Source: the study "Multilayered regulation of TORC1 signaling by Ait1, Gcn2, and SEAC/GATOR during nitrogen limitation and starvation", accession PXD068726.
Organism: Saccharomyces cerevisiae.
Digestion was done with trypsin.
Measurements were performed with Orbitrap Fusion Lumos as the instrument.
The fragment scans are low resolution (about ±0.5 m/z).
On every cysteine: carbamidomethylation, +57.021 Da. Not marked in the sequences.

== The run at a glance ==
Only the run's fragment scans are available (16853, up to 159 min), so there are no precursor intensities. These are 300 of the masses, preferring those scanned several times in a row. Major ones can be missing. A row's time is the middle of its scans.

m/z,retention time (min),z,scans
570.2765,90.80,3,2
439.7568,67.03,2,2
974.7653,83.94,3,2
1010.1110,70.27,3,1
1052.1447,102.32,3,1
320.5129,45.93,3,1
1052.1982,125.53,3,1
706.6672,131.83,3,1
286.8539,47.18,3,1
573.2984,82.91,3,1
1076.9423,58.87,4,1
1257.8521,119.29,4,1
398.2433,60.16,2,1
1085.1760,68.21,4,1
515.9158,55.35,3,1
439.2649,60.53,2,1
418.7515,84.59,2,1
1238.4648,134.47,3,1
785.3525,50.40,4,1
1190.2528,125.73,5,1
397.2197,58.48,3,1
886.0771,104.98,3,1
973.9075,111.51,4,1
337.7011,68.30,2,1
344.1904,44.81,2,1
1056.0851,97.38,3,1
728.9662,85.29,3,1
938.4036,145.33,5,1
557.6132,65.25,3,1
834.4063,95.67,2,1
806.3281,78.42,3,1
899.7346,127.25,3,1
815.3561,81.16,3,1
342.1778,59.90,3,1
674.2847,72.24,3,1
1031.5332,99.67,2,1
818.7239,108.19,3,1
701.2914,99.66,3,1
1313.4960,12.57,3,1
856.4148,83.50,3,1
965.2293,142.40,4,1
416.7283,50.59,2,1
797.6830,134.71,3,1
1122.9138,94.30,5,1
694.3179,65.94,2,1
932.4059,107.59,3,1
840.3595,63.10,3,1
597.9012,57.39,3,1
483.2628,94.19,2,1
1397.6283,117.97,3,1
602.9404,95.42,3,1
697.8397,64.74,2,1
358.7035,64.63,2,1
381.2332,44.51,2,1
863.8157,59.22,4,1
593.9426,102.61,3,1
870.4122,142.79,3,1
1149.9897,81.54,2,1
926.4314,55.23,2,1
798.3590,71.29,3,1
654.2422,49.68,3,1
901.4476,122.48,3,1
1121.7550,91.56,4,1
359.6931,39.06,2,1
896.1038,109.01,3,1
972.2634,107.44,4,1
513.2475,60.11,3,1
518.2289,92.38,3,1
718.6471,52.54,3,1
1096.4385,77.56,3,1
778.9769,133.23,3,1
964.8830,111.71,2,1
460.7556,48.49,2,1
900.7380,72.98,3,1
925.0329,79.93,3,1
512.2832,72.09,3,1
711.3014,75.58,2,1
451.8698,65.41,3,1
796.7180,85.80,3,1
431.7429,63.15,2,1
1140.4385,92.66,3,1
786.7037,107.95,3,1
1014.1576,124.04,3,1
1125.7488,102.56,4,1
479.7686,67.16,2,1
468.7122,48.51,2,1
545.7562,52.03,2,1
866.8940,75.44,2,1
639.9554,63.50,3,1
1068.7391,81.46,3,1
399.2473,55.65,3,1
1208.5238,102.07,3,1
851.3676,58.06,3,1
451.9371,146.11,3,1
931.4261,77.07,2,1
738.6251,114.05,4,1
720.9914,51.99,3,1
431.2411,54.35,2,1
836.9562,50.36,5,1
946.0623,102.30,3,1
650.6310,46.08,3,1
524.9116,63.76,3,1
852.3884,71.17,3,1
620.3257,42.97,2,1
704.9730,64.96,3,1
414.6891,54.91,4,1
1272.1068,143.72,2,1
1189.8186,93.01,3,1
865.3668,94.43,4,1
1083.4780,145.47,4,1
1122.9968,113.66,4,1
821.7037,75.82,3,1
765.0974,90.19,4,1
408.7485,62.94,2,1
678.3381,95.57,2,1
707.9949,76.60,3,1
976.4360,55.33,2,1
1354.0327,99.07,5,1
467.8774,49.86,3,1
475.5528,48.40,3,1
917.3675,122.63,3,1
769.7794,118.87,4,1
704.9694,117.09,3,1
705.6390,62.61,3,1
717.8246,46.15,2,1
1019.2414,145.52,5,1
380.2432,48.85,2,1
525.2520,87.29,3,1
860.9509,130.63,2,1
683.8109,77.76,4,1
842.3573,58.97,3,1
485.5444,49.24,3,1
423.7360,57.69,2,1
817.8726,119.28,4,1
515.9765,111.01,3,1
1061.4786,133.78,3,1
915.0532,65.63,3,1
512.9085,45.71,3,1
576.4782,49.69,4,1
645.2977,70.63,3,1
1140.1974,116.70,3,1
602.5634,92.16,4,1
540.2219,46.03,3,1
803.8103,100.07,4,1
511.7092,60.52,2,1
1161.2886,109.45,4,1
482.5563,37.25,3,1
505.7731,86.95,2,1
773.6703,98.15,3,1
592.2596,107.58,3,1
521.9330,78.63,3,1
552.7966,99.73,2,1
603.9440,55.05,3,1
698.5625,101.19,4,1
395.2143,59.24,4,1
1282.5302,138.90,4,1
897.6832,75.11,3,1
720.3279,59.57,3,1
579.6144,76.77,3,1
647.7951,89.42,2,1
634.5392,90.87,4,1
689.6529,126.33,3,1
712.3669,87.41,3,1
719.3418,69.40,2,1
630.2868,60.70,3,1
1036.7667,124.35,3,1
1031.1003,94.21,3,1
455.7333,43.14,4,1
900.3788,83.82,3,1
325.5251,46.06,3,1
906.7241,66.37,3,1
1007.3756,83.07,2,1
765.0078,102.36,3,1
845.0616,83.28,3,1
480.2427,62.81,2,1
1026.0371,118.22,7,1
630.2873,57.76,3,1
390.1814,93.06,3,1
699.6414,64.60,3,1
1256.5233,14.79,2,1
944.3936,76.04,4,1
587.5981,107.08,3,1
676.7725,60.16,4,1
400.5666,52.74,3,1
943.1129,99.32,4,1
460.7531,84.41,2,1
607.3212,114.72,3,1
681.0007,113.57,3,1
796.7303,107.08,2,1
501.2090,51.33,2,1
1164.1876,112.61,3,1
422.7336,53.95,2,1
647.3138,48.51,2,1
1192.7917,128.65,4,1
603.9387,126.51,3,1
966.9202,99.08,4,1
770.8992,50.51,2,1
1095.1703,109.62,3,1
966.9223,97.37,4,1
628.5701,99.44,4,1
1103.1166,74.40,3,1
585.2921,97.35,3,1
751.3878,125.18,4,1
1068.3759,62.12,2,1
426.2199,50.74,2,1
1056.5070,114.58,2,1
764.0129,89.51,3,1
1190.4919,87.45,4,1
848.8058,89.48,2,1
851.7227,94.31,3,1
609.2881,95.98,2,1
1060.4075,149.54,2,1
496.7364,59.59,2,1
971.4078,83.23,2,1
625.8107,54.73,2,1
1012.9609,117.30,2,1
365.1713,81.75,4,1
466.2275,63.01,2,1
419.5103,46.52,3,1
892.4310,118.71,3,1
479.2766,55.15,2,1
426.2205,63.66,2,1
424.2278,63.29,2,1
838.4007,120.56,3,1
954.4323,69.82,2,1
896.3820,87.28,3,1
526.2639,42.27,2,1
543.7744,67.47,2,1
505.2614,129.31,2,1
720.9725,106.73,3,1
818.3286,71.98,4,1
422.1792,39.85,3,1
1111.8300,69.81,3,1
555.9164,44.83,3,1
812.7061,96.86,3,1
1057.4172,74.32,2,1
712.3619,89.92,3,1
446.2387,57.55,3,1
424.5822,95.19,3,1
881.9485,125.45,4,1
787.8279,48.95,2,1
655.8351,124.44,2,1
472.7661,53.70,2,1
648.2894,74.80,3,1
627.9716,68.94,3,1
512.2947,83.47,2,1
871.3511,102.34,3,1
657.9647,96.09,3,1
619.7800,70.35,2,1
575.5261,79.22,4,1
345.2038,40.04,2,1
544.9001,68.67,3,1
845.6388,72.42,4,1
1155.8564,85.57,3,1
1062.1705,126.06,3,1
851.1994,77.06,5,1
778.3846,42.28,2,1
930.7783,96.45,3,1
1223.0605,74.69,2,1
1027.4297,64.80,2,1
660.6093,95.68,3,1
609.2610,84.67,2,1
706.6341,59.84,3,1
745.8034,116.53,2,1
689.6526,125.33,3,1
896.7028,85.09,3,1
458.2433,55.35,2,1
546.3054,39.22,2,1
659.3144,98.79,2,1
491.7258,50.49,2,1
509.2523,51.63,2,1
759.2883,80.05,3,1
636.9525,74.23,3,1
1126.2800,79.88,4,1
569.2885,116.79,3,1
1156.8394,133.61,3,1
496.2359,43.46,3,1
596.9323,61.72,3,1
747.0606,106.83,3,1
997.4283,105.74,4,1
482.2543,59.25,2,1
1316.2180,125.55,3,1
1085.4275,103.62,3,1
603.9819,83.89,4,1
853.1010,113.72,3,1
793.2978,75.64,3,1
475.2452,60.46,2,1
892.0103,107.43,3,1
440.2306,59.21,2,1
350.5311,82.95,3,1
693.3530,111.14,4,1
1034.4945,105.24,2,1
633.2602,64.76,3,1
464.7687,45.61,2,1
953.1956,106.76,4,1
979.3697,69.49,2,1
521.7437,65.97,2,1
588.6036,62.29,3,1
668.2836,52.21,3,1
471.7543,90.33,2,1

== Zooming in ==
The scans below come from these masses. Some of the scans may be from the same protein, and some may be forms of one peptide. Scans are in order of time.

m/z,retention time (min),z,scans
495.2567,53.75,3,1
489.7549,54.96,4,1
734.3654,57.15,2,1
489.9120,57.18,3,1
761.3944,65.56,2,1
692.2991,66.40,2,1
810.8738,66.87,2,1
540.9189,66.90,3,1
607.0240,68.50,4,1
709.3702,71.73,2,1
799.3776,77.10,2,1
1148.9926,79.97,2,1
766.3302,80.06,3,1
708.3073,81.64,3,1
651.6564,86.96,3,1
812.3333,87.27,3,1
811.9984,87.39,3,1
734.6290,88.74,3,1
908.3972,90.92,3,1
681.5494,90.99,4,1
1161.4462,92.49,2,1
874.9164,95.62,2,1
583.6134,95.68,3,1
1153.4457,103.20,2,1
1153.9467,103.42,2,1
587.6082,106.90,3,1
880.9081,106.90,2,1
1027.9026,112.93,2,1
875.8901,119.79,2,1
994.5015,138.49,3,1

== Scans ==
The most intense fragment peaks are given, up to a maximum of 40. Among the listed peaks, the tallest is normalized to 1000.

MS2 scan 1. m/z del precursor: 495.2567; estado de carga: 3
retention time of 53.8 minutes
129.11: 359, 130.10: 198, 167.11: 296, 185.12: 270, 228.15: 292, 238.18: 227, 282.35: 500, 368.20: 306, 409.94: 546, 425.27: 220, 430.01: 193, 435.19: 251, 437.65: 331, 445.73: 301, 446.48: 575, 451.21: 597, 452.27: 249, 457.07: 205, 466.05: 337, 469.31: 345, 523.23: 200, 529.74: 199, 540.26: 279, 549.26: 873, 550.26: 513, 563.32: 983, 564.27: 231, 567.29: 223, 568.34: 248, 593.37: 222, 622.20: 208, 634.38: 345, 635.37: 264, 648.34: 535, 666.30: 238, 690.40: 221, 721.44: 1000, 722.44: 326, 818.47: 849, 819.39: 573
Possible sequences:
  RAS(ph)ATVPSAPYRK, probability 0.98
From: Nucleoporin NUP60 (NUP60, P39705)
Fragment annotation:
| m/z | ion |
|---|---|
| 129.11 | a1 or y1-H2O |
| 228.15 | b2 |
| 282.35 | y4++ |
| 368.20 | b4-H3PO4 |
| 409.94 | y7++ |
| 469.31 | b5-H3PO4 |
| 549.26 | b5-H2O |
| 563.32 | y4 |
| 564.27 | y4 iso1 |
| 567.29 | b5 |
| 568.34 | b6-H3PO4 |
| 634.38 | y5 |
| 666.30 | b6 |
| 721.44 | y6 |
| 722.44 | y6 iso1 |
| 818.47 | y7 |
| 819.39 | y7 iso1 |

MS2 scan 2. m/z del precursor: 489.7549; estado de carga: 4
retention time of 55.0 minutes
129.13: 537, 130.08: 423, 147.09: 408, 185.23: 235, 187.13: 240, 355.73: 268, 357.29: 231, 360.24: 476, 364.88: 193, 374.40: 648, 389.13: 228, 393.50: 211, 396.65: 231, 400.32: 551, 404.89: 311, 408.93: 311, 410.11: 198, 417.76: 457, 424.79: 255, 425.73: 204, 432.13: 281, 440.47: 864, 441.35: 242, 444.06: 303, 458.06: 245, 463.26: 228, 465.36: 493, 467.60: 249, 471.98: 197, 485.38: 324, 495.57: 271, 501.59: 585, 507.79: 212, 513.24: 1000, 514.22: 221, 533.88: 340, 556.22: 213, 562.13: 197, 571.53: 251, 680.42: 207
Possible sequences:
  RENLPHSVAGTRNS(ph)PLK, probability 0.70
  RENLPHSVAGT(ph)RNSPLK, probability 0.20
The doubt is over which residue is modified.
From: DNA damage checkpoint protein 1 (DDC1, Q08949)
Fragment annotation for the leading candidate:
| m/z | ion |
|---|---|
| 129.13 | a1 or y1-H2O |
| 147.09 | y1 |
| 357.29 | y3 |
| 374.40 | b6++ |
| 400.32 | b3 |
| 417.76 | b7++ |
| 440.47 | b12+++ |
| 463.26 | y9-H3PO4++ |
| 465.36 | precursor-H3PO4++++ |
| 467.60 | b8++ or y8-H2O++ |
| 485.38 | precursor-H2O++++ |
| 513.24 | b4 |
| 514.22 | b4 iso1 |
| 533.88 | b15-H3PO4+++ or b14+++ |
| 562.13 | y10++ |

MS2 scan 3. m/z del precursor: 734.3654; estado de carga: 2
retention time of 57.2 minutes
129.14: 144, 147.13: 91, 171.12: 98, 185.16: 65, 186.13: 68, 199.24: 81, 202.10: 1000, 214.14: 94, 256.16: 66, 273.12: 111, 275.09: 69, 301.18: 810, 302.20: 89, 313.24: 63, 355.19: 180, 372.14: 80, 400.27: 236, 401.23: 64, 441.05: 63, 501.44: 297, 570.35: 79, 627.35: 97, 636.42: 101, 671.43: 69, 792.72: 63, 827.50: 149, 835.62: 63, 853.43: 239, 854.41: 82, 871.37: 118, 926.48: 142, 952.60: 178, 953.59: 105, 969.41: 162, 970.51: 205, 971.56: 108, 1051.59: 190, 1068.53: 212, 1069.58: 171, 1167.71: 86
Possible sequences:
  SNVVVAETS(ph)PEKK, probability 0.80
  SNVVVAET(ph)SPEKK, probability 0.15
The doubt is over which residue is modified.
From: Nucleoporin NUP60 (NUP60, P39705)
Fragment annotation for the leading candidate:
| m/z | ion |
|---|---|
| 129.14 | y1-H2O |
| 147.13 | y1 |
| 185.16 | b2-NH3 |
| 202.10 | b2 |
| 273.12 | a3 |
| 275.09 | y2 |
| 301.18 | b3 |
| 372.14 | a4 |
| 400.27 | b4 |
| 401.23 | b4 iso1 |
| 501.44 | y4 |
| 671.43 | y6-H3PO4 |
| 871.37 | y8-H3PO4 |
| 969.41 | y8 |
| 970.51 | y9-H3PO4 |
| 971.56 | y9-H3PO4 iso1 |
| 1051.59 | y9-NH3 |
| 1068.53 | y9 |
| 1167.71 | y10 |

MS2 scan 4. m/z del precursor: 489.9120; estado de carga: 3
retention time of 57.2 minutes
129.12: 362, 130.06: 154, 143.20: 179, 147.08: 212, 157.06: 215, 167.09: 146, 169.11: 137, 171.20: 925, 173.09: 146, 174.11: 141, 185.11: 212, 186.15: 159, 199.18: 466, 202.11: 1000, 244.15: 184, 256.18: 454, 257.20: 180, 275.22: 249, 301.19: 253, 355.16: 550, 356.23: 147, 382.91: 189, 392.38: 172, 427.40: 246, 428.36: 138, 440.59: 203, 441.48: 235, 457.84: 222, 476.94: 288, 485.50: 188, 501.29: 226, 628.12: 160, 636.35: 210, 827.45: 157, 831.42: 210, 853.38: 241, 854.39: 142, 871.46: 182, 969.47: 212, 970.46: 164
Possible sequences:
  SNVVVAETS(ph)PEKK, probability 0.80
  SNVVVAET(ph)SPEKK, probability 0.15
The doubt is over which residue is modified.
From: Nucleoporin NUP60 (NUP60, P39705)
Fragment annotation for the leading candidate:
| m/z | ion |
|---|---|
| 129.12 | y1-H2O |
| 147.08 | y1 |
| 185.11 | b2-NH3 |
| 202.11 | b2 |
| 275.22 | y2 |
| 301.19 | b3 |
| 485.50 | y8++ |
| 501.29 | y4 |
| 871.46 | y8-H3PO4 |
| 969.47 | y8 |
| 970.46 | y8 iso1 |

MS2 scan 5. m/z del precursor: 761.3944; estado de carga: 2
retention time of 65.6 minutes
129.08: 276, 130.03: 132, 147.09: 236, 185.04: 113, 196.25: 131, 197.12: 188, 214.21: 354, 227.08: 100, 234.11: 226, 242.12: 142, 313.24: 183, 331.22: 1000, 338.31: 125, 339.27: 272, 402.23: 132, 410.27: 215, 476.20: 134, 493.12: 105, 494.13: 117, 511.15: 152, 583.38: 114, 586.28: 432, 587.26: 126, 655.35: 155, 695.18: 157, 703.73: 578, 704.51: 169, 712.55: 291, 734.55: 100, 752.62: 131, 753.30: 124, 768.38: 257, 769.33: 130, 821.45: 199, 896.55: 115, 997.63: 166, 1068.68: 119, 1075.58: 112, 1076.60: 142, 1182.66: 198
Possible sequences:
  QLNATKIS(ph)PSAPSK, probability 0.98
From: Nucleoporin NUP60 (NUP60, P39705)
Fragment annotation:
| m/z | ion |
|---|---|
| 129.08 | y1-H2O |
| 147.09 | y1 |
| 214.21 | a2 |
| 234.11 | y2 |
| 242.12 | b2 |
| 313.24 | y3-H2O |
| 331.22 | y3 |
| 339.27 | b3-NH3 |
| 402.23 | y4 |
| 410.27 | b4-NH3 |
| 511.15 | b5-NH3 |
| 586.28 | y6 |
| 587.26 | y6 iso1 |
| 655.35 | y7-H3PO4 |
| 712.55 | precursor-H3PO4++ |
| 752.62 | precursor-H2O++ |
| 753.30 | y7 |
| 768.38 | y8-H3PO4 |
| 769.33 | y8-H3PO4 iso1 |
| 896.55 | y9-H3PO4 |
| 997.63 | y10-H3PO4 |
| 1068.68 | y11-H3PO4 |
| 1182.66 | y12-H3PO4 |

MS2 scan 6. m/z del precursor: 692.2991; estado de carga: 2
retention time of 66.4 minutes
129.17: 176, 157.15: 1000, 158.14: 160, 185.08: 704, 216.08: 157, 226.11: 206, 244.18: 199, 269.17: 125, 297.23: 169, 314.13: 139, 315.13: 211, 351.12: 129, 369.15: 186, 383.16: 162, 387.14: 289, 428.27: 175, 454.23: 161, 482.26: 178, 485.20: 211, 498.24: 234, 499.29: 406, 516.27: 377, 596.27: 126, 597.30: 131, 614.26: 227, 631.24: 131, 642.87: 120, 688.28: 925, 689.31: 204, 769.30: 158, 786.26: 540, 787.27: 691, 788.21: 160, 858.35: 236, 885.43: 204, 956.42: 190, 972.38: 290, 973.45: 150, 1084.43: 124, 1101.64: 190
Possible sequences:
  ALENAVGDEGNS(ph)K, probability 0.99
From: Membrane-anchored lipid-binding protein YSP2 (YSP2, Q06681)
Fragment annotation:
| m/z | ion |
|---|---|
| 129.17 | y1-H2O |
| 157.15 | a2 |
| 185.08 | b2 |
| 216.08 | y2-H3PO4 |
| 297.23 | b3-NH3 or y2-NH3 |
| 314.13 | y2 or b3 |
| 387.14 | y4-H3PO4 |
| 428.27 | b4 or y3 |
| 482.26 | b5-NH3 |
| 485.20 | y4 |
| 499.29 | b5 |
| 516.27 | y5-H3PO4 |
| 596.27 | y5-H2O |
| 597.30 | y5-NH3 |
| 614.26 | y5 |
| 631.24 | y6-H3PO4 |
| 688.28 | y7-H3PO4 |
| 689.31 | y7-H3PO4 iso1 |
| 769.30 | y7-NH3 |
| 786.26 | y7 |
| 787.27 | y8-H3PO4 |
| 788.21 | y8-H3PO4 iso1 |
| 858.35 | y9-H3PO4 |
| 885.43 | y8 |
| 956.42 | y9 or b10 |
| 972.38 | y10-H3PO4 |
| 973.45 | y10-H3PO4 iso1 |
| 1101.64 | y11-H3PO4 |

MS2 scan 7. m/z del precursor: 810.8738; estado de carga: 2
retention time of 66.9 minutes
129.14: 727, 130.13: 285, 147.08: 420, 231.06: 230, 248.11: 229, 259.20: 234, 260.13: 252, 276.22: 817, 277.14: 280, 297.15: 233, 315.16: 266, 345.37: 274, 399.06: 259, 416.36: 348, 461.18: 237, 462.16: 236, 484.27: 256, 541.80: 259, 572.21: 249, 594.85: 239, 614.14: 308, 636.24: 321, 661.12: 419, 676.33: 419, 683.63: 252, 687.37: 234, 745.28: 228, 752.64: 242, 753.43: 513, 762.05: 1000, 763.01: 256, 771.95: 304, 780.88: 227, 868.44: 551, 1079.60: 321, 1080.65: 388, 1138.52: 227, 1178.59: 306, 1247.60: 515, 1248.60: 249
Possible sequences:
  KFS(ph)VSSNDSQNSLK, probability 0.75
  KFSVS(ph)SNDSQNSLK, probability 0.15
The doubt is over which residue is modified.
From: Nucleus-vacuole junction protein 2 (NVJ2, Q06833)
Fragment annotation for the leading candidate:
| m/z | ion |
|---|---|
| 129.14 | y1-H2O |
| 147.08 | y1 |
| 248.11 | a2 |
| 259.20 | b2-NH3 |
| 260.13 | y2 |
| 276.22 | b2 |
| 461.18 | y4 |
| 676.33 | y6 |
| 762.05 | precursor-H3PO4++ |
| 1079.60 | y10 |
| 1178.59 | y11 |
| 1247.60 | y12-H3PO4 |
| 1248.60 | y12-H3PO4 iso1 |

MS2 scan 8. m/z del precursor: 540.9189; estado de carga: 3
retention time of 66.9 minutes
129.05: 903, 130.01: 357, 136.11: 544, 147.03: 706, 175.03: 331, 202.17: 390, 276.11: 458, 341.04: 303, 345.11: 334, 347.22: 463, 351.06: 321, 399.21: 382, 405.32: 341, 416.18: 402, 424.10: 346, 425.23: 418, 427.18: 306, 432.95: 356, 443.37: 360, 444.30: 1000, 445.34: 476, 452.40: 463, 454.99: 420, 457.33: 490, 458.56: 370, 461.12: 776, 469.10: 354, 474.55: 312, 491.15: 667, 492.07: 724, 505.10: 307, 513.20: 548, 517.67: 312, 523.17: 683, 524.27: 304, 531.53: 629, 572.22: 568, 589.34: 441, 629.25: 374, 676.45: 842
Possible sequences:
  KFS(ph)VSSNDSQNSLK, probability 0.40
  KFSVSS(ph)NDSQNSLK, probability 0.30
  KFSVS(ph)SNDSQNSLK, probability 0.30
The doubt is over which residue is modified.
From: Nucleus-vacuole junction protein 2 (NVJ2, Q06833)
Fragment annotation for the leading candidate:
| m/z | ion |
|---|---|
| 129.05 | y1-H2O |
| 147.03 | y1 |
| 276.11 | b2 |
| 347.22 | y3 |
| 461.12 | y4 |
| 589.34 | y5 |
| 629.25 | b5 |
| 676.45 | y6 |

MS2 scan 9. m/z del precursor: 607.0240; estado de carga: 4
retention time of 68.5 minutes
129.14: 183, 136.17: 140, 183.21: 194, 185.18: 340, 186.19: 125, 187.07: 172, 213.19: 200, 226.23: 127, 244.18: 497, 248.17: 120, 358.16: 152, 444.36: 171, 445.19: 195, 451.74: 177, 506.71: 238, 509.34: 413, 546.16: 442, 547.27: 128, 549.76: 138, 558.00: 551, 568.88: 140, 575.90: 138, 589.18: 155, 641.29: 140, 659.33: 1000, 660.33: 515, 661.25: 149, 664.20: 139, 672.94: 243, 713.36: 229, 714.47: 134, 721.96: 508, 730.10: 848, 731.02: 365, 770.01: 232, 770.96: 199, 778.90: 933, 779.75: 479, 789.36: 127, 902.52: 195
Possible sequences:
  KNDDS(ph)ADERESDNPILTSNPK, probability 0.75
  KNDDSADERES(ph)DNPILTSNPK, probability 0.15
The doubt is over which residue is modified.
From: Nucleus-vacuole junction protein 2 (NVJ2, Q06833)
Fragment annotation for the leading candidate:
| m/z | ion |
|---|---|
| 129.14 | y1-H2O |
| 226.23 | b2-NH3 or y2-H2O |
| 244.18 | y2 |
| 358.16 | y3 or b3 |
| 445.19 | y4 |
| 546.16 | y5 |
| 547.27 | y5 iso1 |
| 549.76 | y10++ |
| 641.29 | y6-H2O |
| 659.33 | y6 |
| 660.33 | y6 iso1 |
| 664.20 | b11++ |
| 672.94 | b12-H3PO4++ |
| 721.96 | b12++ |
| 730.10 | b13-H3PO4++ |
| 770.01 | b13-H2O++ |
| 778.90 | b13++ |

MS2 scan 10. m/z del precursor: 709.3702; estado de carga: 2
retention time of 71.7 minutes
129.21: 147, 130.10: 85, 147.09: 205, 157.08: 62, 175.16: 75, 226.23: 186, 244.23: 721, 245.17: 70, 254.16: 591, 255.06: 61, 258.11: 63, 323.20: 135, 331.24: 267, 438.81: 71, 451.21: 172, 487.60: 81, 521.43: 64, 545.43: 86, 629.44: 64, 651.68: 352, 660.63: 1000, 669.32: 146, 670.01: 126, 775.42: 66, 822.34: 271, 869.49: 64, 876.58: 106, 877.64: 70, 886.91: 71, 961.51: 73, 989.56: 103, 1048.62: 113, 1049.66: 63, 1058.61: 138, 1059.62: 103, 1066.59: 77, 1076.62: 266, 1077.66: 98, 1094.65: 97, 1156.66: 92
Possible sequences:
  RPS(ph)QPLNTLSPK, probability 0.95
  RPSQPLNT(ph)LSPK, probability 0.05
The doubt is over which residue is modified.
From: Nucleus-vacuole junction protein 2 (NVJ2, Q06833)
Fragment annotation for the leading candidate:
| m/z | ion |
|---|---|
| 129.21 | a1 or y1-H2O |
| 147.09 | y1 |
| 226.23 | a2 or y2-H2O |
| 244.23 | y2 |
| 254.16 | b2 |
| 323.20 | b3-H3PO4 |
| 331.24 | y3 |
| 438.81 | b8-H3PO4++ |
| 451.21 | b4-H3PO4 |
| 545.43 | y5 |
| 629.44 | b5-NH3 |
| 660.63 | precursor-H3PO4++ |
| 775.42 | b7-H3PO4 |
| 869.49 | y8 |
| 876.58 | b8-H3PO4 |
| 877.64 | b8-H3PO4 iso1 |
| 989.56 | b9-H3PO4 |
| 1066.59 | y10-H3PO4 |
| 1076.62 | b10-H3PO4 |
| 1077.66 | b10-H3PO4 iso1 |
| 1156.66 | b10-H2O |

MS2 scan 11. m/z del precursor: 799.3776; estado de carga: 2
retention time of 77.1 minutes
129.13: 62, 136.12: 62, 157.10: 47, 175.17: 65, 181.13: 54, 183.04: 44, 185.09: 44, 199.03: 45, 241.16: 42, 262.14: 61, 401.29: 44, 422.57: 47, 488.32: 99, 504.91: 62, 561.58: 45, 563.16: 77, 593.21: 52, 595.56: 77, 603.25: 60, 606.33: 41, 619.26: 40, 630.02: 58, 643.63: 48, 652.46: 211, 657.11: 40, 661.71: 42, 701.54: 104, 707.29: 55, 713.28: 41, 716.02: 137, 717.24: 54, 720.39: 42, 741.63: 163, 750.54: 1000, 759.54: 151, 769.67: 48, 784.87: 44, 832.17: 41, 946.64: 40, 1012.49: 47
Possible sequences: unidentified

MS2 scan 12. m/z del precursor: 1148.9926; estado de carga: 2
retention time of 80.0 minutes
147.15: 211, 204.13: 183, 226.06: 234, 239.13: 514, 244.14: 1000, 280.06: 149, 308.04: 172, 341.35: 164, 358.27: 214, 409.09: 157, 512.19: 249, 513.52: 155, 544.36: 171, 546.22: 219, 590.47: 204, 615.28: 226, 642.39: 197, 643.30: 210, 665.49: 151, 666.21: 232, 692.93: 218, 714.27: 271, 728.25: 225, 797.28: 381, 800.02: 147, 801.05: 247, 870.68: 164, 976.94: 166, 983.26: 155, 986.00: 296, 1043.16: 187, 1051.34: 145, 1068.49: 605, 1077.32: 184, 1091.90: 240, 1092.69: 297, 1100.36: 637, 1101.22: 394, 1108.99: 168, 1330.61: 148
Possible sequences:
  NDDS(ph)ADERESDNPILTSNPK, probability 0.70
  NDDSADERES(ph)DNPILTSNPK, probability 0.25
The doubt is over which residue is modified.
From: Nucleus-vacuole junction protein 2 (NVJ2, Q06833)
Fragment annotation for the leading candidate:
| m/z | ion |
|---|---|
| 147.15 | y1 |
| 226.06 | y2-H2O |
| 244.14 | y2 |
| 358.27 | y3 |
| 512.19 | b4 |
| 546.22 | y5 |
| 642.39 | y6-NH3 |
| 714.27 | b13-H3PO4++ |
| 976.94 | y17++ |
| 983.26 | b8 |
| 1043.16 | y19-H3PO4++ |
| 1091.90 | y19++ |
| 1100.36 | precursor-H3PO4++ |
| 1330.61 | b12-H3PO4 |

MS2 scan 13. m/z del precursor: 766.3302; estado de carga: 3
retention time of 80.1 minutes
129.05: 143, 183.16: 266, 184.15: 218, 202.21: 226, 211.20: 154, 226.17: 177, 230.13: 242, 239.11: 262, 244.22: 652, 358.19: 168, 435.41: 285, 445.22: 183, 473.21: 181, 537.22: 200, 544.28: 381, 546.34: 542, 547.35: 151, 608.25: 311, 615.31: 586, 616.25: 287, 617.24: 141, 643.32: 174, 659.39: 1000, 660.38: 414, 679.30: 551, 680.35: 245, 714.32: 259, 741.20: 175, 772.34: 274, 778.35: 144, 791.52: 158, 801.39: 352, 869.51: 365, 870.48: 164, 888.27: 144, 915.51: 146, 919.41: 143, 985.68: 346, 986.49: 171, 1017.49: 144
Possible sequences:
  NDDSADERES(ph)DNPILTSNPK, probability 0.75
  NDDS(ph)ADERESDNPILTSNPK, probability 0.25
The doubt is over which residue is modified.
From: Nucleus-vacuole junction protein 2 (NVJ2, Q06833)
Fragment annotation for the leading candidate:
| m/z | ion |
|---|---|
| 129.05 | y1-H2O |
| 226.17 | y2-H2O |
| 230.13 | b2 |
| 244.22 | y2 |
| 358.19 | y3 |
| 435.41 | y8++ |
| 445.22 | y4 |
| 546.34 | y5 |
| 547.35 | y5 iso1 |
| 659.39 | y6 |
| 660.38 | y6 iso1 |
| 714.32 | b13-H3PO4++ |
| 772.34 | y7 |
| 791.52 | y14-H3PO4++ |
| 869.51 | y8 |
| 870.48 | y8 iso1 |
| 985.68 | y18-H3PO4++ |

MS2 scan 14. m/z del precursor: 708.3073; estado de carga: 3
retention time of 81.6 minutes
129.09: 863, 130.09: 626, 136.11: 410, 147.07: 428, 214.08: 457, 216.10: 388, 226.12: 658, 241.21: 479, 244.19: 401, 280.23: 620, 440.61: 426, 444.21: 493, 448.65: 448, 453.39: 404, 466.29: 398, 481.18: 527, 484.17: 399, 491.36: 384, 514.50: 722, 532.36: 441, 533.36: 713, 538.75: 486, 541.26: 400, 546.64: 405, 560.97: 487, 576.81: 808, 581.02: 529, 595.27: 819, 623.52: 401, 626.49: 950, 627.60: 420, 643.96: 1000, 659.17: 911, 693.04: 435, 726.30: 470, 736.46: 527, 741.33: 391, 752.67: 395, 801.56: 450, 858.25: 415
Possible sequences:
  HTQVEEGDDEEELS(ph)PLSK isolated at M+1, probability 0.80
From: Membrane-anchored lipid-binding protein YSP2 (YSP2, Q06681), if the peptide is right
Fragment annotation:
| m/z | ion |
|---|---|
| 129.09 | y1-H2O |
| 147.07 | y1 |
| 444.21 | y4 |
| 448.65 | b8++ |
| 466.29 | b4 |
| 595.27 | b5 |

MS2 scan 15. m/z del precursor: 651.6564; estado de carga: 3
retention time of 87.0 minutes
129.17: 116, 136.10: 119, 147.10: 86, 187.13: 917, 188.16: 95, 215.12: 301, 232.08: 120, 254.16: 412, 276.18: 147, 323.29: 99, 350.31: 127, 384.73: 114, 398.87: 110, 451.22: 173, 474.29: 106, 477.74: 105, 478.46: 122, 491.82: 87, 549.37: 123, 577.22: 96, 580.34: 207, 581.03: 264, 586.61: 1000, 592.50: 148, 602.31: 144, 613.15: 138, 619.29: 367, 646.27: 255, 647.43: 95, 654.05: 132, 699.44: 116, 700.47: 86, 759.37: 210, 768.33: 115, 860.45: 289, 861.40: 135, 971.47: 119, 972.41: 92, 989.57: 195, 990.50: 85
Possible sequences:
  RPS(ph)QPLNTLS(ph)PKLEGR, probability 0.95
From: Nucleus-vacuole junction protein 2 (NVJ2, Q06833)
Fragment annotation:
| m/z | ion |
|---|---|
| 129.17 | a1 |
| 215.12 | y2-NH3 |
| 232.08 | y2 |
| 254.16 | b2 |
| 350.31 | y6++ |
| 384.73 | y7-H3PO4++ |
| 451.22 | b4-H3PO4 |
| 474.29 | y4 |
| 491.82 | y9-H3PO4++ |
| 602.31 | y5 |
| 619.29 | precursor-H3PO4+++ |
| 646.27 | b5 |
| 647.43 | b5 iso1 |
| 699.44 | y6 |
| 759.37 | b6 |
| 989.57 | b9-H3PO4 |
| 990.50 | b9-H3PO4 iso1 |

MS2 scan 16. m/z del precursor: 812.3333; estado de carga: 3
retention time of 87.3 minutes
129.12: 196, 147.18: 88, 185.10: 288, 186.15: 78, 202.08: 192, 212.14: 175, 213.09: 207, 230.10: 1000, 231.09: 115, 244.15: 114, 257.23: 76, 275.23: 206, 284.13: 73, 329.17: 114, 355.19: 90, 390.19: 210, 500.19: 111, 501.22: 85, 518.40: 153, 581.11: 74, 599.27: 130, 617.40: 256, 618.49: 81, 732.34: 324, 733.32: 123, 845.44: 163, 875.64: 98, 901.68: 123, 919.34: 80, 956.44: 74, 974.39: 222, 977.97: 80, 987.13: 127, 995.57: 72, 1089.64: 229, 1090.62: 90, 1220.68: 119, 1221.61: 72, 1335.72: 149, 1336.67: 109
Possible sequences:
  DNVGNSS(ph)DTEDMDEIDVQDKK isolated at M+1, probability 0.55
  DNVGNS(ph)SDTEDMDEIDVQDKK isolated at M+1, probability 0.25
  DNVGNSSDT(ph)EDMDEIDVQDKK isolated at M+1, probability 0.15
The doubt is over which residue is modified.
From: Nucleus-vacuole junction protein 2 (NVJ2, Q06833)
Fragment annotation for the leading candidate:
| m/z | ion |
|---|---|
| 129.12 | y1-H2O |
| 147.18 | y1 |
| 202.08 | a2 |
| 212.14 | b2-H2O |
| 213.09 | b2-NH3 |
| 230.10 | b2 |
| 257.23 | y2-H2O |
| 275.23 | y2 |
| 329.17 | b3 |
| 390.19 | y3 |
| 500.19 | b5 |
| 518.40 | y4 |
| 617.40 | y5 |
| 618.49 | y5 iso1 |
| 732.34 | y6 |
| 733.32 | y6 iso1 |
| 845.44 | y7 |
| 875.64 | y15-H3PO4++ |
| 919.34 | y16-H3PO4++ |
| 956.44 | y8-H2O |
| 974.39 | y8 |
| 1089.64 | y9 |
| 1090.62 | y9 iso1 |
| 1220.68 | y10 |
| 1221.61 | y10 iso1 |
| 1335.72 | y11 |
| 1336.67 | y11 iso1 |

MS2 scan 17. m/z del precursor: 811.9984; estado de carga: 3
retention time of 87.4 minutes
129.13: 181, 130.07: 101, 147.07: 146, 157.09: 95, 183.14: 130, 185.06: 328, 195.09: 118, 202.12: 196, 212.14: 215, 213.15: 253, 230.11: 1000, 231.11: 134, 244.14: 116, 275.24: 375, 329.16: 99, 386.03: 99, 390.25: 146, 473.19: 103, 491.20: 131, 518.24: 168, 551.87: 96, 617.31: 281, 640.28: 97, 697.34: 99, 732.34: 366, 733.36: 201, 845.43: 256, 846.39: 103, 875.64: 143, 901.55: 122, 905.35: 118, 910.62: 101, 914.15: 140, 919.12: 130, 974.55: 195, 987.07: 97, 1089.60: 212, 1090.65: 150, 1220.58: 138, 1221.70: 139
Possible sequences:
  DNVGNSS(ph)DTEDMDEIDVQDKK, probability 0.45
  DNVGNSSDT(ph)EDMDEIDVQDKK, probability 0.30
  DNVGNS(ph)SDTEDMDEIDVQDKK, probability 0.20
The doubt is over which residue is modified.
From: Nucleus-vacuole junction protein 2 (NVJ2, Q06833)
Fragment annotation for the leading candidate:
| m/z | ion |
|---|---|
| 129.13 | y1-H2O |
| 147.07 | y1 |
| 202.12 | a2 |
| 212.14 | b2-H2O |
| 213.15 | b2-NH3 |
| 230.11 | b2 |
| 275.24 | y2 |
| 329.16 | b3 |
| 390.25 | y3 |
| 518.24 | y4 |
| 617.31 | y5 |
| 732.34 | y6 |
| 733.36 | y6 iso1 |
| 845.43 | y7 |
| 846.39 | y7 iso1 |
| 875.64 | y15-H3PO4++ |
| 919.12 | y16-H3PO4++ |
| 974.55 | y8 |
| 1089.60 | y9 |
| 1090.65 | y9 iso1 |
| 1220.58 | y10 |

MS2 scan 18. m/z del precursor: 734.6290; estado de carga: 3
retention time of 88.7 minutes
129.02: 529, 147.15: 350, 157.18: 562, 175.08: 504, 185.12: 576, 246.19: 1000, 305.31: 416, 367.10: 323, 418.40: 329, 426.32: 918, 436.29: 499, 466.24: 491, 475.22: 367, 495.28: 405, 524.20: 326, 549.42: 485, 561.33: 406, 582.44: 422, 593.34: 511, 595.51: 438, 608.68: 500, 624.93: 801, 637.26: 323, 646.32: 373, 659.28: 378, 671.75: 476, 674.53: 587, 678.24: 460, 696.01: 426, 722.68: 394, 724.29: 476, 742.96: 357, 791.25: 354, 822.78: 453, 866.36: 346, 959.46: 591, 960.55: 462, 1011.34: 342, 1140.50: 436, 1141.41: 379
Possible sequences:
  HTQVEEGDDEEELS(ph)PLS(ph)K, probability 0.99
From: Membrane-anchored lipid-binding protein YSP2 (YSP2, Q06681)
Fragment annotation:
| m/z | ion |
|---|---|
| 147.15 | y1 |
| 367.10 | b3 |
| 426.32 | y4-H3PO4 |
| 466.24 | b4 |
| 524.20 | y4 |
| 593.34 | y5-H3PO4 |
| 724.29 | b6 |
| 1011.34 | b9 |
| 1140.50 | b10 |
| 1141.41 | b10 iso1 |

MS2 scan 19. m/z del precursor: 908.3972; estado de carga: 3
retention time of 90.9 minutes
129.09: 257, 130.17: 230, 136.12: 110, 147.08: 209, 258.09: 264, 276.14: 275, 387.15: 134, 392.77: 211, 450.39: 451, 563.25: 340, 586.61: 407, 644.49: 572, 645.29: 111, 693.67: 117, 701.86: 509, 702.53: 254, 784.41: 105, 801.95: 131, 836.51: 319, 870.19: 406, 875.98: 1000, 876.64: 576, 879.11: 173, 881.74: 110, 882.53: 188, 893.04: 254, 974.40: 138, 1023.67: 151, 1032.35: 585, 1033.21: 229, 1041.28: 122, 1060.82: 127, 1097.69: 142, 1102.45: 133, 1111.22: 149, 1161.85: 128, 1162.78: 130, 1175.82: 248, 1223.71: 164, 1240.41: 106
Possible sequences:
  NELRRDDLCDDTVS(ph)IYDGTEEK, probability 0.70
  NELRRDDLCDDT(ph)VSIYDGTEEK, probability 0.25
The doubt is over which residue is modified.
From: Allantoin permease (DAL4, Q04895)
Fragment annotation for the leading candidate:
| m/z | ion |
|---|---|
| 129.09 | y1-H2O |
| 136.12 | immonium Y |
| 147.08 | y1 |
| 258.09 | y2-H2O |
| 276.14 | y2 |
| 387.15 | y3-H2O |
| 392.77 | b6++ |
| 450.39 | b7++ |
| 563.25 | y5 |
| 586.61 | b9++ |
| 644.49 | b10++ |
| 701.86 | b11++ |
| 784.41 | b6 |
| 801.95 | b13++ |
| 836.51 | b14-H3PO4++ |
| 875.98 | precursor-H3PO4+++ |
| 876.64 | b14-H2O++ |
| 882.53 | b7-NH3 |
| 893.04 | b15-H3PO4++ |
| 974.40 | b16-H3PO4++ |
| 1023.67 | b16++ |
| 1032.35 | b17-H3PO4++ |
| 1060.82 | b18-H3PO4++ |
| 1111.22 | b19-H3PO4++ |
| 1175.82 | b20-H3PO4++ or y19-NH3++ |
| 1240.41 | y20++ or b21-H3PO4++ |

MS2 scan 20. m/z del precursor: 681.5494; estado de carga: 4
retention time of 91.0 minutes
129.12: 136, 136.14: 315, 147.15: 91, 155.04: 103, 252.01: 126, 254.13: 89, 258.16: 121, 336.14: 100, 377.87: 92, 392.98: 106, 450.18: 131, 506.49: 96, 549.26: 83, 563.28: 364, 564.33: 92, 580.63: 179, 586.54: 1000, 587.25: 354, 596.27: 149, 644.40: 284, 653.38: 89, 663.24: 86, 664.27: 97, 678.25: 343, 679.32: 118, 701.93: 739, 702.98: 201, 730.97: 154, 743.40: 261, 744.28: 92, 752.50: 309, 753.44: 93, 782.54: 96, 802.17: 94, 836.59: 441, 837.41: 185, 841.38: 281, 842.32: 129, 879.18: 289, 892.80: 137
Possible sequences:
  NELRRDDLCDDTVS(ph)IYDGTEEK, probability 0.65
  NELRRDDLCDDT(ph)VSIYDGTEEK, probability 0.35
The doubt is over which residue is modified.
From: Allantoin permease (DAL4, Q04895)
Fragment annotation for the leading candidate:
| m/z | ion |
|---|---|
| 129.12 | y1-H2O |
| 136.14 | immonium Y |
| 147.15 | y1 |
| 258.16 | y2-H2O |
| 392.98 | b6++ |
| 450.18 | b7++ |
| 563.28 | y5 |
| 564.33 | y5 iso1 |
| 587.25 | b9++ |
| 644.40 | b10++ |
| 678.25 | y6 |
| 679.32 | y6 iso1 |
| 701.93 | b11++ |
| 743.40 | b12-H2O++ |
| 752.50 | b12++ |
| 802.17 | b13++ |
| 836.59 | b14-H3PO4++ |
| 841.38 | y7 |
| 842.32 | y7 iso1 |

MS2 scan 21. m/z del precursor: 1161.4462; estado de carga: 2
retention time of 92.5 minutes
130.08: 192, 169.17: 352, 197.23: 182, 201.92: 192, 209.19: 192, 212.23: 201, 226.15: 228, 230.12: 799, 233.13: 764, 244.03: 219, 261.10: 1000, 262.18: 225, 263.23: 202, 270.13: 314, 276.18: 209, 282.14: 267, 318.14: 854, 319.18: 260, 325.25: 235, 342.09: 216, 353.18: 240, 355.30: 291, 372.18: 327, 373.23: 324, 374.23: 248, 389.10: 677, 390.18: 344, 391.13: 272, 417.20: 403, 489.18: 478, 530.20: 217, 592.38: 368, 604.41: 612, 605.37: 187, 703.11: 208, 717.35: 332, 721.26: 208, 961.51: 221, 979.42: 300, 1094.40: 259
Possible sequences:
  DNVGNS(ph)SDTEDM(ox)DEIDVQDK, probability 0.35
  DNVGNSS(ph)DTEDM(ox)DEIDVQDK, probability 0.30
  DNVGNSSDT(ph)EDM(ox)DEIDVQDK, probability 0.25
The doubt is over which residue is modified.
From: Nucleus-vacuole junction protein 2 (NVJ2, Q06833)
Fragment annotation for the leading candidate:
| m/z | ion |
|---|---|
| 130.08 | y1-NH3 |
| 201.92 | a2 |
| 212.23 | b2-H2O |
| 230.12 | b2 |
| 244.03 | y2-H2O |
| 489.18 | y4 |
| 604.41 | y5 |
| 605.37 | y5 iso1 |
| 717.35 | y6 |
| 961.51 | y8 |

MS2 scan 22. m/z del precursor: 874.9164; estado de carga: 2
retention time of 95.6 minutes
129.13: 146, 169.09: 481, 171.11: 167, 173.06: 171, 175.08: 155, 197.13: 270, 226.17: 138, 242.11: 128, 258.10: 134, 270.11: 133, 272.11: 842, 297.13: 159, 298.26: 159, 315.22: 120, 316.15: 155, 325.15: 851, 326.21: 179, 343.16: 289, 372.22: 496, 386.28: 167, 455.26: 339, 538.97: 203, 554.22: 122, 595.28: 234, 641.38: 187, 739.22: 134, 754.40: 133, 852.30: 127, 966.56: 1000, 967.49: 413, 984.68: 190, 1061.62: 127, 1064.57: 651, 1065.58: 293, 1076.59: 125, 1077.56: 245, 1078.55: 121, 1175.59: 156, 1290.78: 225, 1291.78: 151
Possible sequences:
  GDSTPVQPDLSVT(ph)PQK, probability 0.95
From: Nucleoporin NUP60 (NUP60, P39705)
Fragment annotation:
| m/z | ion |
|---|---|
| 129.13 | y1-H2O |
| 173.06 | b2 |
| 242.11 | b3-H2O |
| 258.10 | y2-NH3 |
| 343.16 | b4-H2O |
| 372.22 | y3 |
| 455.26 | y4-H3PO4 |
| 554.22 | y5-H3PO4 |
| 641.38 | y6-H3PO4 |
| 739.22 | y6 |
| 754.40 | y7-H3PO4 |
| 852.30 | y7 |
| 966.56 | y9-H3PO4 |
| 967.49 | y8 |
| 1064.57 | y9 |
| 1065.58 | y9 iso1 |
| 1175.59 | y10-NH3 |
| 1290.78 | y12-H3PO4 |

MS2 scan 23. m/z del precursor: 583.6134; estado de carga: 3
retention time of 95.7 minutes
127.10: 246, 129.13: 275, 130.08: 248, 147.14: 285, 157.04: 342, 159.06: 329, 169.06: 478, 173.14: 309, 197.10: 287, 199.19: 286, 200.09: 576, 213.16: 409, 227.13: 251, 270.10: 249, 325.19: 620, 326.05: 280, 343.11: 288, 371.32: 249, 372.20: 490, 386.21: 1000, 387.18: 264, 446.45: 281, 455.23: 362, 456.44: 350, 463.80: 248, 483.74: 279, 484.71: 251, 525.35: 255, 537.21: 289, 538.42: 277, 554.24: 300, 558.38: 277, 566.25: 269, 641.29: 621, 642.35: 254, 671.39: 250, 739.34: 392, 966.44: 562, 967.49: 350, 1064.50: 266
The same neutral mass as scan 22, in a different charge state and at about the same time. Shared peaks include scan 22's b2, y3, y6 and y9.
Possible sequences:
  GDSTPVQPDLSVT(ph)PQK, probability 0.98
From: Nucleoporin NUP60 (NUP60, P39705)
Fragment annotation:
| m/z | ion |
|---|---|
| 129.13 | y1-H2O |
| 147.14 | y1 |
| 173.14 | b2 |
| 343.11 | b4-H2O |
| 372.20 | y3 |
| 455.23 | y4-H3PO4 |
| 483.74 | y9-H3PO4++ or y8++ |
| 641.29 | y6-H3PO4 |
| 642.35 | y6-H3PO4 iso1 |
| 739.34 | y6 |
| 1064.50 | y9 |

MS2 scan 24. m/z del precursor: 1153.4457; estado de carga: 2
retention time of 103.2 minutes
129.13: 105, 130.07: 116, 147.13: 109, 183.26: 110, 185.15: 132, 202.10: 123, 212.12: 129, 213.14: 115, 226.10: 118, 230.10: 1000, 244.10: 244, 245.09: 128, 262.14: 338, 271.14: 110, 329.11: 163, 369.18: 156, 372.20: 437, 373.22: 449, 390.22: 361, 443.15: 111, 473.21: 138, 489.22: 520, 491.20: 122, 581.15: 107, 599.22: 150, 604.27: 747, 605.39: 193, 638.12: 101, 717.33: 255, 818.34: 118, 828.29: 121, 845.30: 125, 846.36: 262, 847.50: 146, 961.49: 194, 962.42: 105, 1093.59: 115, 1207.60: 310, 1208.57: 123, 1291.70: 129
Possible sequences:
  DNVGNSS(ph)DTEDMDEIDVQDK, probability 0.40
  DNVGNS(ph)SDTEDMDEIDVQDK, probability 0.35
  DNVGNSSDT(ph)EDMDEIDVQDK, probability 0.20
The doubt is over which residue is modified.
From: Nucleus-vacuole junction protein 2 (NVJ2, Q06833)
Fragment annotation for the leading candidate:
| m/z | ion |
|---|---|
| 129.13 | y1-H2O |
| 130.07 | y1-NH3 |
| 147.13 | y1 |
| 202.10 | a2 |
| 212.12 | b2-H2O |
| 230.10 | b2 |
| 244.10 | y2-H2O |
| 262.14 | y2 |
| 329.11 | b3 |
| 369.18 | b4-NH3 |
| 372.20 | y3-H2O |
| 390.22 | y3 |
| 489.22 | y4 |
| 604.27 | y5 |
| 605.39 | y5 iso1 |
| 717.33 | y6 |
| 846.36 | y7 |
| 847.50 | y7 iso1 |
| 961.49 | y8 |
| 962.42 | y8 iso1 |
| 1207.60 | y10 |
| 1208.57 | y10 iso1 |

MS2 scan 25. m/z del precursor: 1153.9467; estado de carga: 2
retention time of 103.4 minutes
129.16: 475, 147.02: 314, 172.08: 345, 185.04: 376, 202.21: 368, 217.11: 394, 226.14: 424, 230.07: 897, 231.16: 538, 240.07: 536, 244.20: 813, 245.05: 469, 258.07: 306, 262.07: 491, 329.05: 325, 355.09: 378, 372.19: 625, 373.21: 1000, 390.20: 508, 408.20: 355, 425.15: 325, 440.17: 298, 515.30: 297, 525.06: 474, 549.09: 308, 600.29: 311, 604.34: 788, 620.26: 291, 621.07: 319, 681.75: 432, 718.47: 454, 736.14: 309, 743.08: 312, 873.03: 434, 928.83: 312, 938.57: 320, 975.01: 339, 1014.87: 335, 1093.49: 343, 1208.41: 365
Possible sequences:
  DNVGNS(ph)SDTEDMDEIDVQDK isolated at M+1, probability 0.40
  DNVGNSS(ph)DTEDMDEIDVQDK isolated at M+1, probability 0.25
  DNVGNSSDT(ph)EDMDEIDVQDK isolated at M+1, probability 0.20
The doubt is over which residue is modified.
From: Nucleus-vacuole junction protein 2 (NVJ2, Q06833)
Fragment annotation for the leading candidate:
| m/z | ion |
|---|---|
| 129.16 | y1-H2O |
| 147.02 | y1 |
| 202.21 | a2 |
| 230.07 | b2 |
| 262.07 | y2 |
| 329.05 | b3 |
| 390.20 | y3 |
| 604.34 | y5 |
| 736.14 | b7-H2O |

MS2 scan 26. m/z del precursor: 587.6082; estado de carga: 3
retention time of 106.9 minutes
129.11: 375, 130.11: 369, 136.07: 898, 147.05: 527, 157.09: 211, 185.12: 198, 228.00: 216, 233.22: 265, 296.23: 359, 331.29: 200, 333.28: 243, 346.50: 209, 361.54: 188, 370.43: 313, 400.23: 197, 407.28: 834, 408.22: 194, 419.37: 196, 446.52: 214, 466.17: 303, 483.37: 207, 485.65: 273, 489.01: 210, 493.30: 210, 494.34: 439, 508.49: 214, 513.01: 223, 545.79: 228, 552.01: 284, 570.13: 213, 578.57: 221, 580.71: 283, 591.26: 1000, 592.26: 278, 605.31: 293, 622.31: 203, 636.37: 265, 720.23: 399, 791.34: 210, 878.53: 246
Possible sequences:
  KYS(ph)FNYSSLPSPYK, probability 0.80
  KY(ph)SFNYSSLPSPYK, probability 0.15
The doubt is over which residue is modified.
From: Nucleoporin NUP60 (NUP60, P39705)
Fragment annotation for the leading candidate:
| m/z | ion |
|---|---|
| 129.11 | y1-H2O |
| 136.07 | immonium Y |
| 147.05 | y1 |
| 296.23 | y5++ |
| 407.28 | y3 |
| 408.22 | y3 iso1 |
| 485.65 | b7++ |
| 494.34 | y4 |
| 578.57 | y10++ |
| 591.26 | y5 |
| 592.26 | y5 iso1 |
| 622.31 | b5-H3PO4 |
| 720.23 | b5 |
| 791.34 | y7 |
| 878.53 | y8 |

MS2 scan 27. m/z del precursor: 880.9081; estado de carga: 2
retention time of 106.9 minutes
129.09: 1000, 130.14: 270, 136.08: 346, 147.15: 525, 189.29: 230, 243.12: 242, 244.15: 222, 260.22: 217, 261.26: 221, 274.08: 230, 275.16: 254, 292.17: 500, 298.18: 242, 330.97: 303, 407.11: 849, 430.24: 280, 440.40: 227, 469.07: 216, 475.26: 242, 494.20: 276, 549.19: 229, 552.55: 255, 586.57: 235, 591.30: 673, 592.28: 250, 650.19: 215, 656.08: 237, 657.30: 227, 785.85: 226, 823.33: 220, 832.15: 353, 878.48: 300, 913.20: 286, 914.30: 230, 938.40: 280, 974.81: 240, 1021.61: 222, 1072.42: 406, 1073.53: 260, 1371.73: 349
Possible sequences:
  KYS(ph)FNYSSLPSPYK, probability 0.75
  KYSFNYSS(ph)LPSPYK, probability 0.05
  KYSFNYS(ph)SLPSPYK, probability 0.05
The doubt is over which residue is modified.
From: Nucleoporin NUP60 (NUP60, P39705)
Fragment annotation for the leading candidate:
| m/z | ion |
|---|---|
| 129.09 | y1-H2O |
| 136.08 | immonium Y |
| 147.15 | y1 |
| 274.08 | b2-H2O |
| 275.16 | b2-NH3 |
| 292.17 | b2 |
| 407.11 | y3 |
| 494.20 | y4 |
| 591.30 | y5 |
| 592.28 | y5 iso1 |
| 832.15 | precursor-H3PO4++ |
| 878.48 | y8 |
| 1072.42 | b9-H3PO4 |
| 1073.53 | b9-H3PO4 iso1 |
| 1371.73 | y12-H3PO4 |

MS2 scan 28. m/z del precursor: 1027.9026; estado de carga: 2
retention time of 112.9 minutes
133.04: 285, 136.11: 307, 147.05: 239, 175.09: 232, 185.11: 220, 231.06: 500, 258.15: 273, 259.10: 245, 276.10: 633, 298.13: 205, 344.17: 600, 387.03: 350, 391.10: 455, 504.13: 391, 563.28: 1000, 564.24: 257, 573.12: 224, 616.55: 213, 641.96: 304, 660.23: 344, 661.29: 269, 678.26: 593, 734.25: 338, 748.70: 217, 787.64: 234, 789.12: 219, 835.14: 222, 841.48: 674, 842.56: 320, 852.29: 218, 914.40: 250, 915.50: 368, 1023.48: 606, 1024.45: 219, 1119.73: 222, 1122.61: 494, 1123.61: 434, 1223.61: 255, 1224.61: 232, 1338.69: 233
Possible sequences:
  DDLCDDTVS(ph)IYDGTEEK, probability 0.95
From: Allantoin permease (DAL4, Q04895)
Fragment annotation:
| m/z | ion |
|---|---|
| 136.11 | immonium Y |
| 147.05 | y1 |
| 231.06 | b2 |
| 258.15 | y2-H2O |
| 276.10 | y2 |
| 344.17 | b3 |
| 504.13 | b4 |
| 563.28 | y5 |
| 564.24 | y5 iso1 |
| 678.26 | y6 |
| 734.25 | b6 |
| 835.14 | b7 |
| 841.48 | y7 |
| 842.56 | y7 iso1 |
| 1023.48 | y9-H3PO4 |
| 1024.45 | y9-H3PO4 iso1 |
| 1122.61 | y10-H3PO4 |
| 1123.61 | y10-H3PO4 iso1 |
| 1223.61 | y11-H3PO4 |
| 1224.61 | y11-H3PO4 iso1 |
| 1338.69 | y12-H3PO4 |

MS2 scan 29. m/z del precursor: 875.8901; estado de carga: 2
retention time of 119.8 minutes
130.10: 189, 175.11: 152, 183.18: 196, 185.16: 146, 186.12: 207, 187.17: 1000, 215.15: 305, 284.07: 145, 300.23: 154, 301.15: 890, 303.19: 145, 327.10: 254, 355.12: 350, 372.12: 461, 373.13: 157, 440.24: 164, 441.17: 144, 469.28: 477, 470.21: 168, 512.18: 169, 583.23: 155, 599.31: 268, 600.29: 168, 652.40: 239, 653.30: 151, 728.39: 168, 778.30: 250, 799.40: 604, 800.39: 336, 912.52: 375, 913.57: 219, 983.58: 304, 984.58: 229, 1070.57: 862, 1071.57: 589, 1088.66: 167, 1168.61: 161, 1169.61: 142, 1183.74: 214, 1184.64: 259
Possible sequences:
  ANDALSAIFS(ph)NPS(ph)RK, probability 0.70
  ANDALS(ph)AIFSNPS(ph)RK, probability 0.25
The doubt is over which residue is modified.
From: Allantoin permease (DAL4, Q04895)
Fragment annotation for the leading candidate:
| m/z | ion |
|---|---|
| 130.10 | y1-NH3 |
| 186.12 | b2 |
| 284.07 | b3-NH3 |
| 301.15 | b3 |
| 303.19 | y2 |
| 355.12 | b4-NH3 |
| 372.12 | b4 |
| 373.13 | b4 iso1 |
| 469.28 | y4-H3PO4 |
| 470.21 | y3 |
| 583.23 | y5-H3PO4 |
| 728.39 | a8 |
| 1070.57 | b10 |
| 1071.57 | b10 iso1 |
| 1168.61 | y10-H3PO4 |
| 1169.61 | y10-H3PO4 iso1 |
| 1183.74 | b12-H3PO4 |
| 1184.64 | b11 |

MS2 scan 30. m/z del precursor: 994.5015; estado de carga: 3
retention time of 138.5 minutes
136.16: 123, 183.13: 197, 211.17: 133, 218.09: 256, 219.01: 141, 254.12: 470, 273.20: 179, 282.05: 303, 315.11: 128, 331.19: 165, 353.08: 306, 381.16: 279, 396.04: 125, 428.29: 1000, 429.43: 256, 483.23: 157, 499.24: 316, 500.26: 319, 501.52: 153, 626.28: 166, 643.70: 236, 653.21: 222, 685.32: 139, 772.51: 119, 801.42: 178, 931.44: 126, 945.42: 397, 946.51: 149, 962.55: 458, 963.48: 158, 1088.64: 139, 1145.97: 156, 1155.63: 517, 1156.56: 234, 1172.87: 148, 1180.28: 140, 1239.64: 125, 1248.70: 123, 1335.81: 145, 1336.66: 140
Possible sequences:
  AFLS(ph)PSTQLVPTNTSTTPLSGSLTPNNR, probability 0.50
  AFLSPSTQLVPTNTSTT(ph)PLSGSLTPNNR, probability 0.20
The doubt is over which residue is modified.
From: Membrane-anchored lipid-binding protein YSP2 (YSP2, Q06681), if the peptide is right
Fragment annotation for the leading candidate:
| m/z | ion |
|---|---|
| 483.23 | y4-NH3 |
| 499.24 | b4 |
| 500.26 | y4 |
| 801.42 | y7 |
| 945.42 | y9 |
| 946.51 | y9 iso1 |
| 1155.63 | y11 |
| 1156.56 | y11 iso1 |
| 1239.64 | y12-NH3 |

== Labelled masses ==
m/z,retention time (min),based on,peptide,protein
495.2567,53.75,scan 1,RAS(ph)ATVPSAPYRK,NUP60
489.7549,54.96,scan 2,RENLPHSVAGTRNS(ph)PLK (site uncertain),DDC1
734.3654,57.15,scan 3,SNVVVAETS(ph)PEKK (site uncertain),NUP60
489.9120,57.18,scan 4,SNVVVAETS(ph)PEKK (site uncertain),NUP60
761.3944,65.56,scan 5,QLNATKIS(ph)PSAPSK,NUP60
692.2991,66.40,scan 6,ALENAVGDEGNS(ph)K,YSP2
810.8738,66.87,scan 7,KFS(ph)VSSNDSQNSLK (site uncertain),NVJ2
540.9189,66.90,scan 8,KFS(ph)VSSNDSQNSLK (site uncertain),NVJ2
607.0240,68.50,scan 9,KNDDS(ph)ADERESDNPILTSNPK (site uncertain),NVJ2
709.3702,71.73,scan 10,RPS(ph)QPLNTLSPK (site uncertain),NVJ2
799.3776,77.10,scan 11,unknown,-
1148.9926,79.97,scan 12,NDDS(ph)ADERESDNPILTSNPK (site uncertain),NVJ2
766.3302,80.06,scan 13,NDDSADERES(ph)DNPILTSNPK (site uncertain),NVJ2
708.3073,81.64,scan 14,HTQVEEGDDEEELS(ph)PLSK isolated at M+1 (uncertain),"YSP2, if the peptide is right"
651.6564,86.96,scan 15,RPS(ph)QPLNTLS(ph)PKLEGR,NVJ2
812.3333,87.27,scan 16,DNVGNSS(ph)DTEDMDEIDVQDKK isolated at M+1 (site uncertain),NVJ2
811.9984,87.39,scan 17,DNVGNSS(ph)DTEDMDEIDVQDKK (site uncertain),NVJ2
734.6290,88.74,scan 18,HTQVEEGDDEEELS(ph)PLS(ph)K,YSP2
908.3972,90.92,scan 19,NELRRDDLCDDTVS(ph)IYDGTEEK (site uncertain),DAL4
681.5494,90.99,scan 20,NELRRDDLCDDTVS(ph)IYDGTEEK (site uncertain),DAL4
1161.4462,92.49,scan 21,DNVGNS(ph)SDTEDM(ox)DEIDVQDK (site uncertain),NVJ2
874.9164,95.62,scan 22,GDSTPVQPDLSVT(ph)PQK,NUP60
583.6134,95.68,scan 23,GDSTPVQPDLSVT(ph)PQK,NUP60
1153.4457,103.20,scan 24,DNVGNSS(ph)DTEDMDEIDVQDK (site uncertain),NVJ2
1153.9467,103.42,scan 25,DNVGNS(ph)SDTEDMDEIDVQDK isolated at M+1 (site uncertain),NVJ2
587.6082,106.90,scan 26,KYS(ph)FNYSSLPSPYK (site uncertain),NUP60
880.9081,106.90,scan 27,KYS(ph)FNYSSLPSPYK (site uncertain),NUP60
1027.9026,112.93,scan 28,DDLCDDTVS(ph)IYDGTEEK,DAL4
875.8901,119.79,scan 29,ANDALSAIFS(ph)NPS(ph)RK (site uncertain),DAL4
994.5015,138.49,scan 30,AFLS(ph)PSTQLVPTNTSTTPLSGSLTPNNR (only a guess),"YSP2, if the peptide is right"

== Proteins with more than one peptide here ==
- Scans 1, 3, 4, 5, 22, 23, 26 and 27: 5 peptides of Nucleoporin NUP60 (NUP60, P39705). These scans cover residues 8-20, 212-225, 345-358, 374-386 and 448-463 of its 539 residues.
- Scans 6 and 18: 2 peptides of Membrane-anchored lipid-binding protein YSP2 (YSP2, Q06681). These scans cover residues 346-363 and 524-536 of its 1438 residues. Scans 14 and 30 may belong here too.
- Scans 7, 8, 9, 10, 12, 13, 15, 16, 17, 21, 24 and 25: 7 peptides of Nucleus-vacuole junction protein 2 (NVJ2, Q06833). These scans cover residues 616-656, 667-682 and 712-725 of its 770 residues.
- Scans 19, 20, 28 and 29: 3 peptides of Allantoin permease (DAL4, Q04895). These scans cover residues 2-16 and 611-632 of its 635 residues.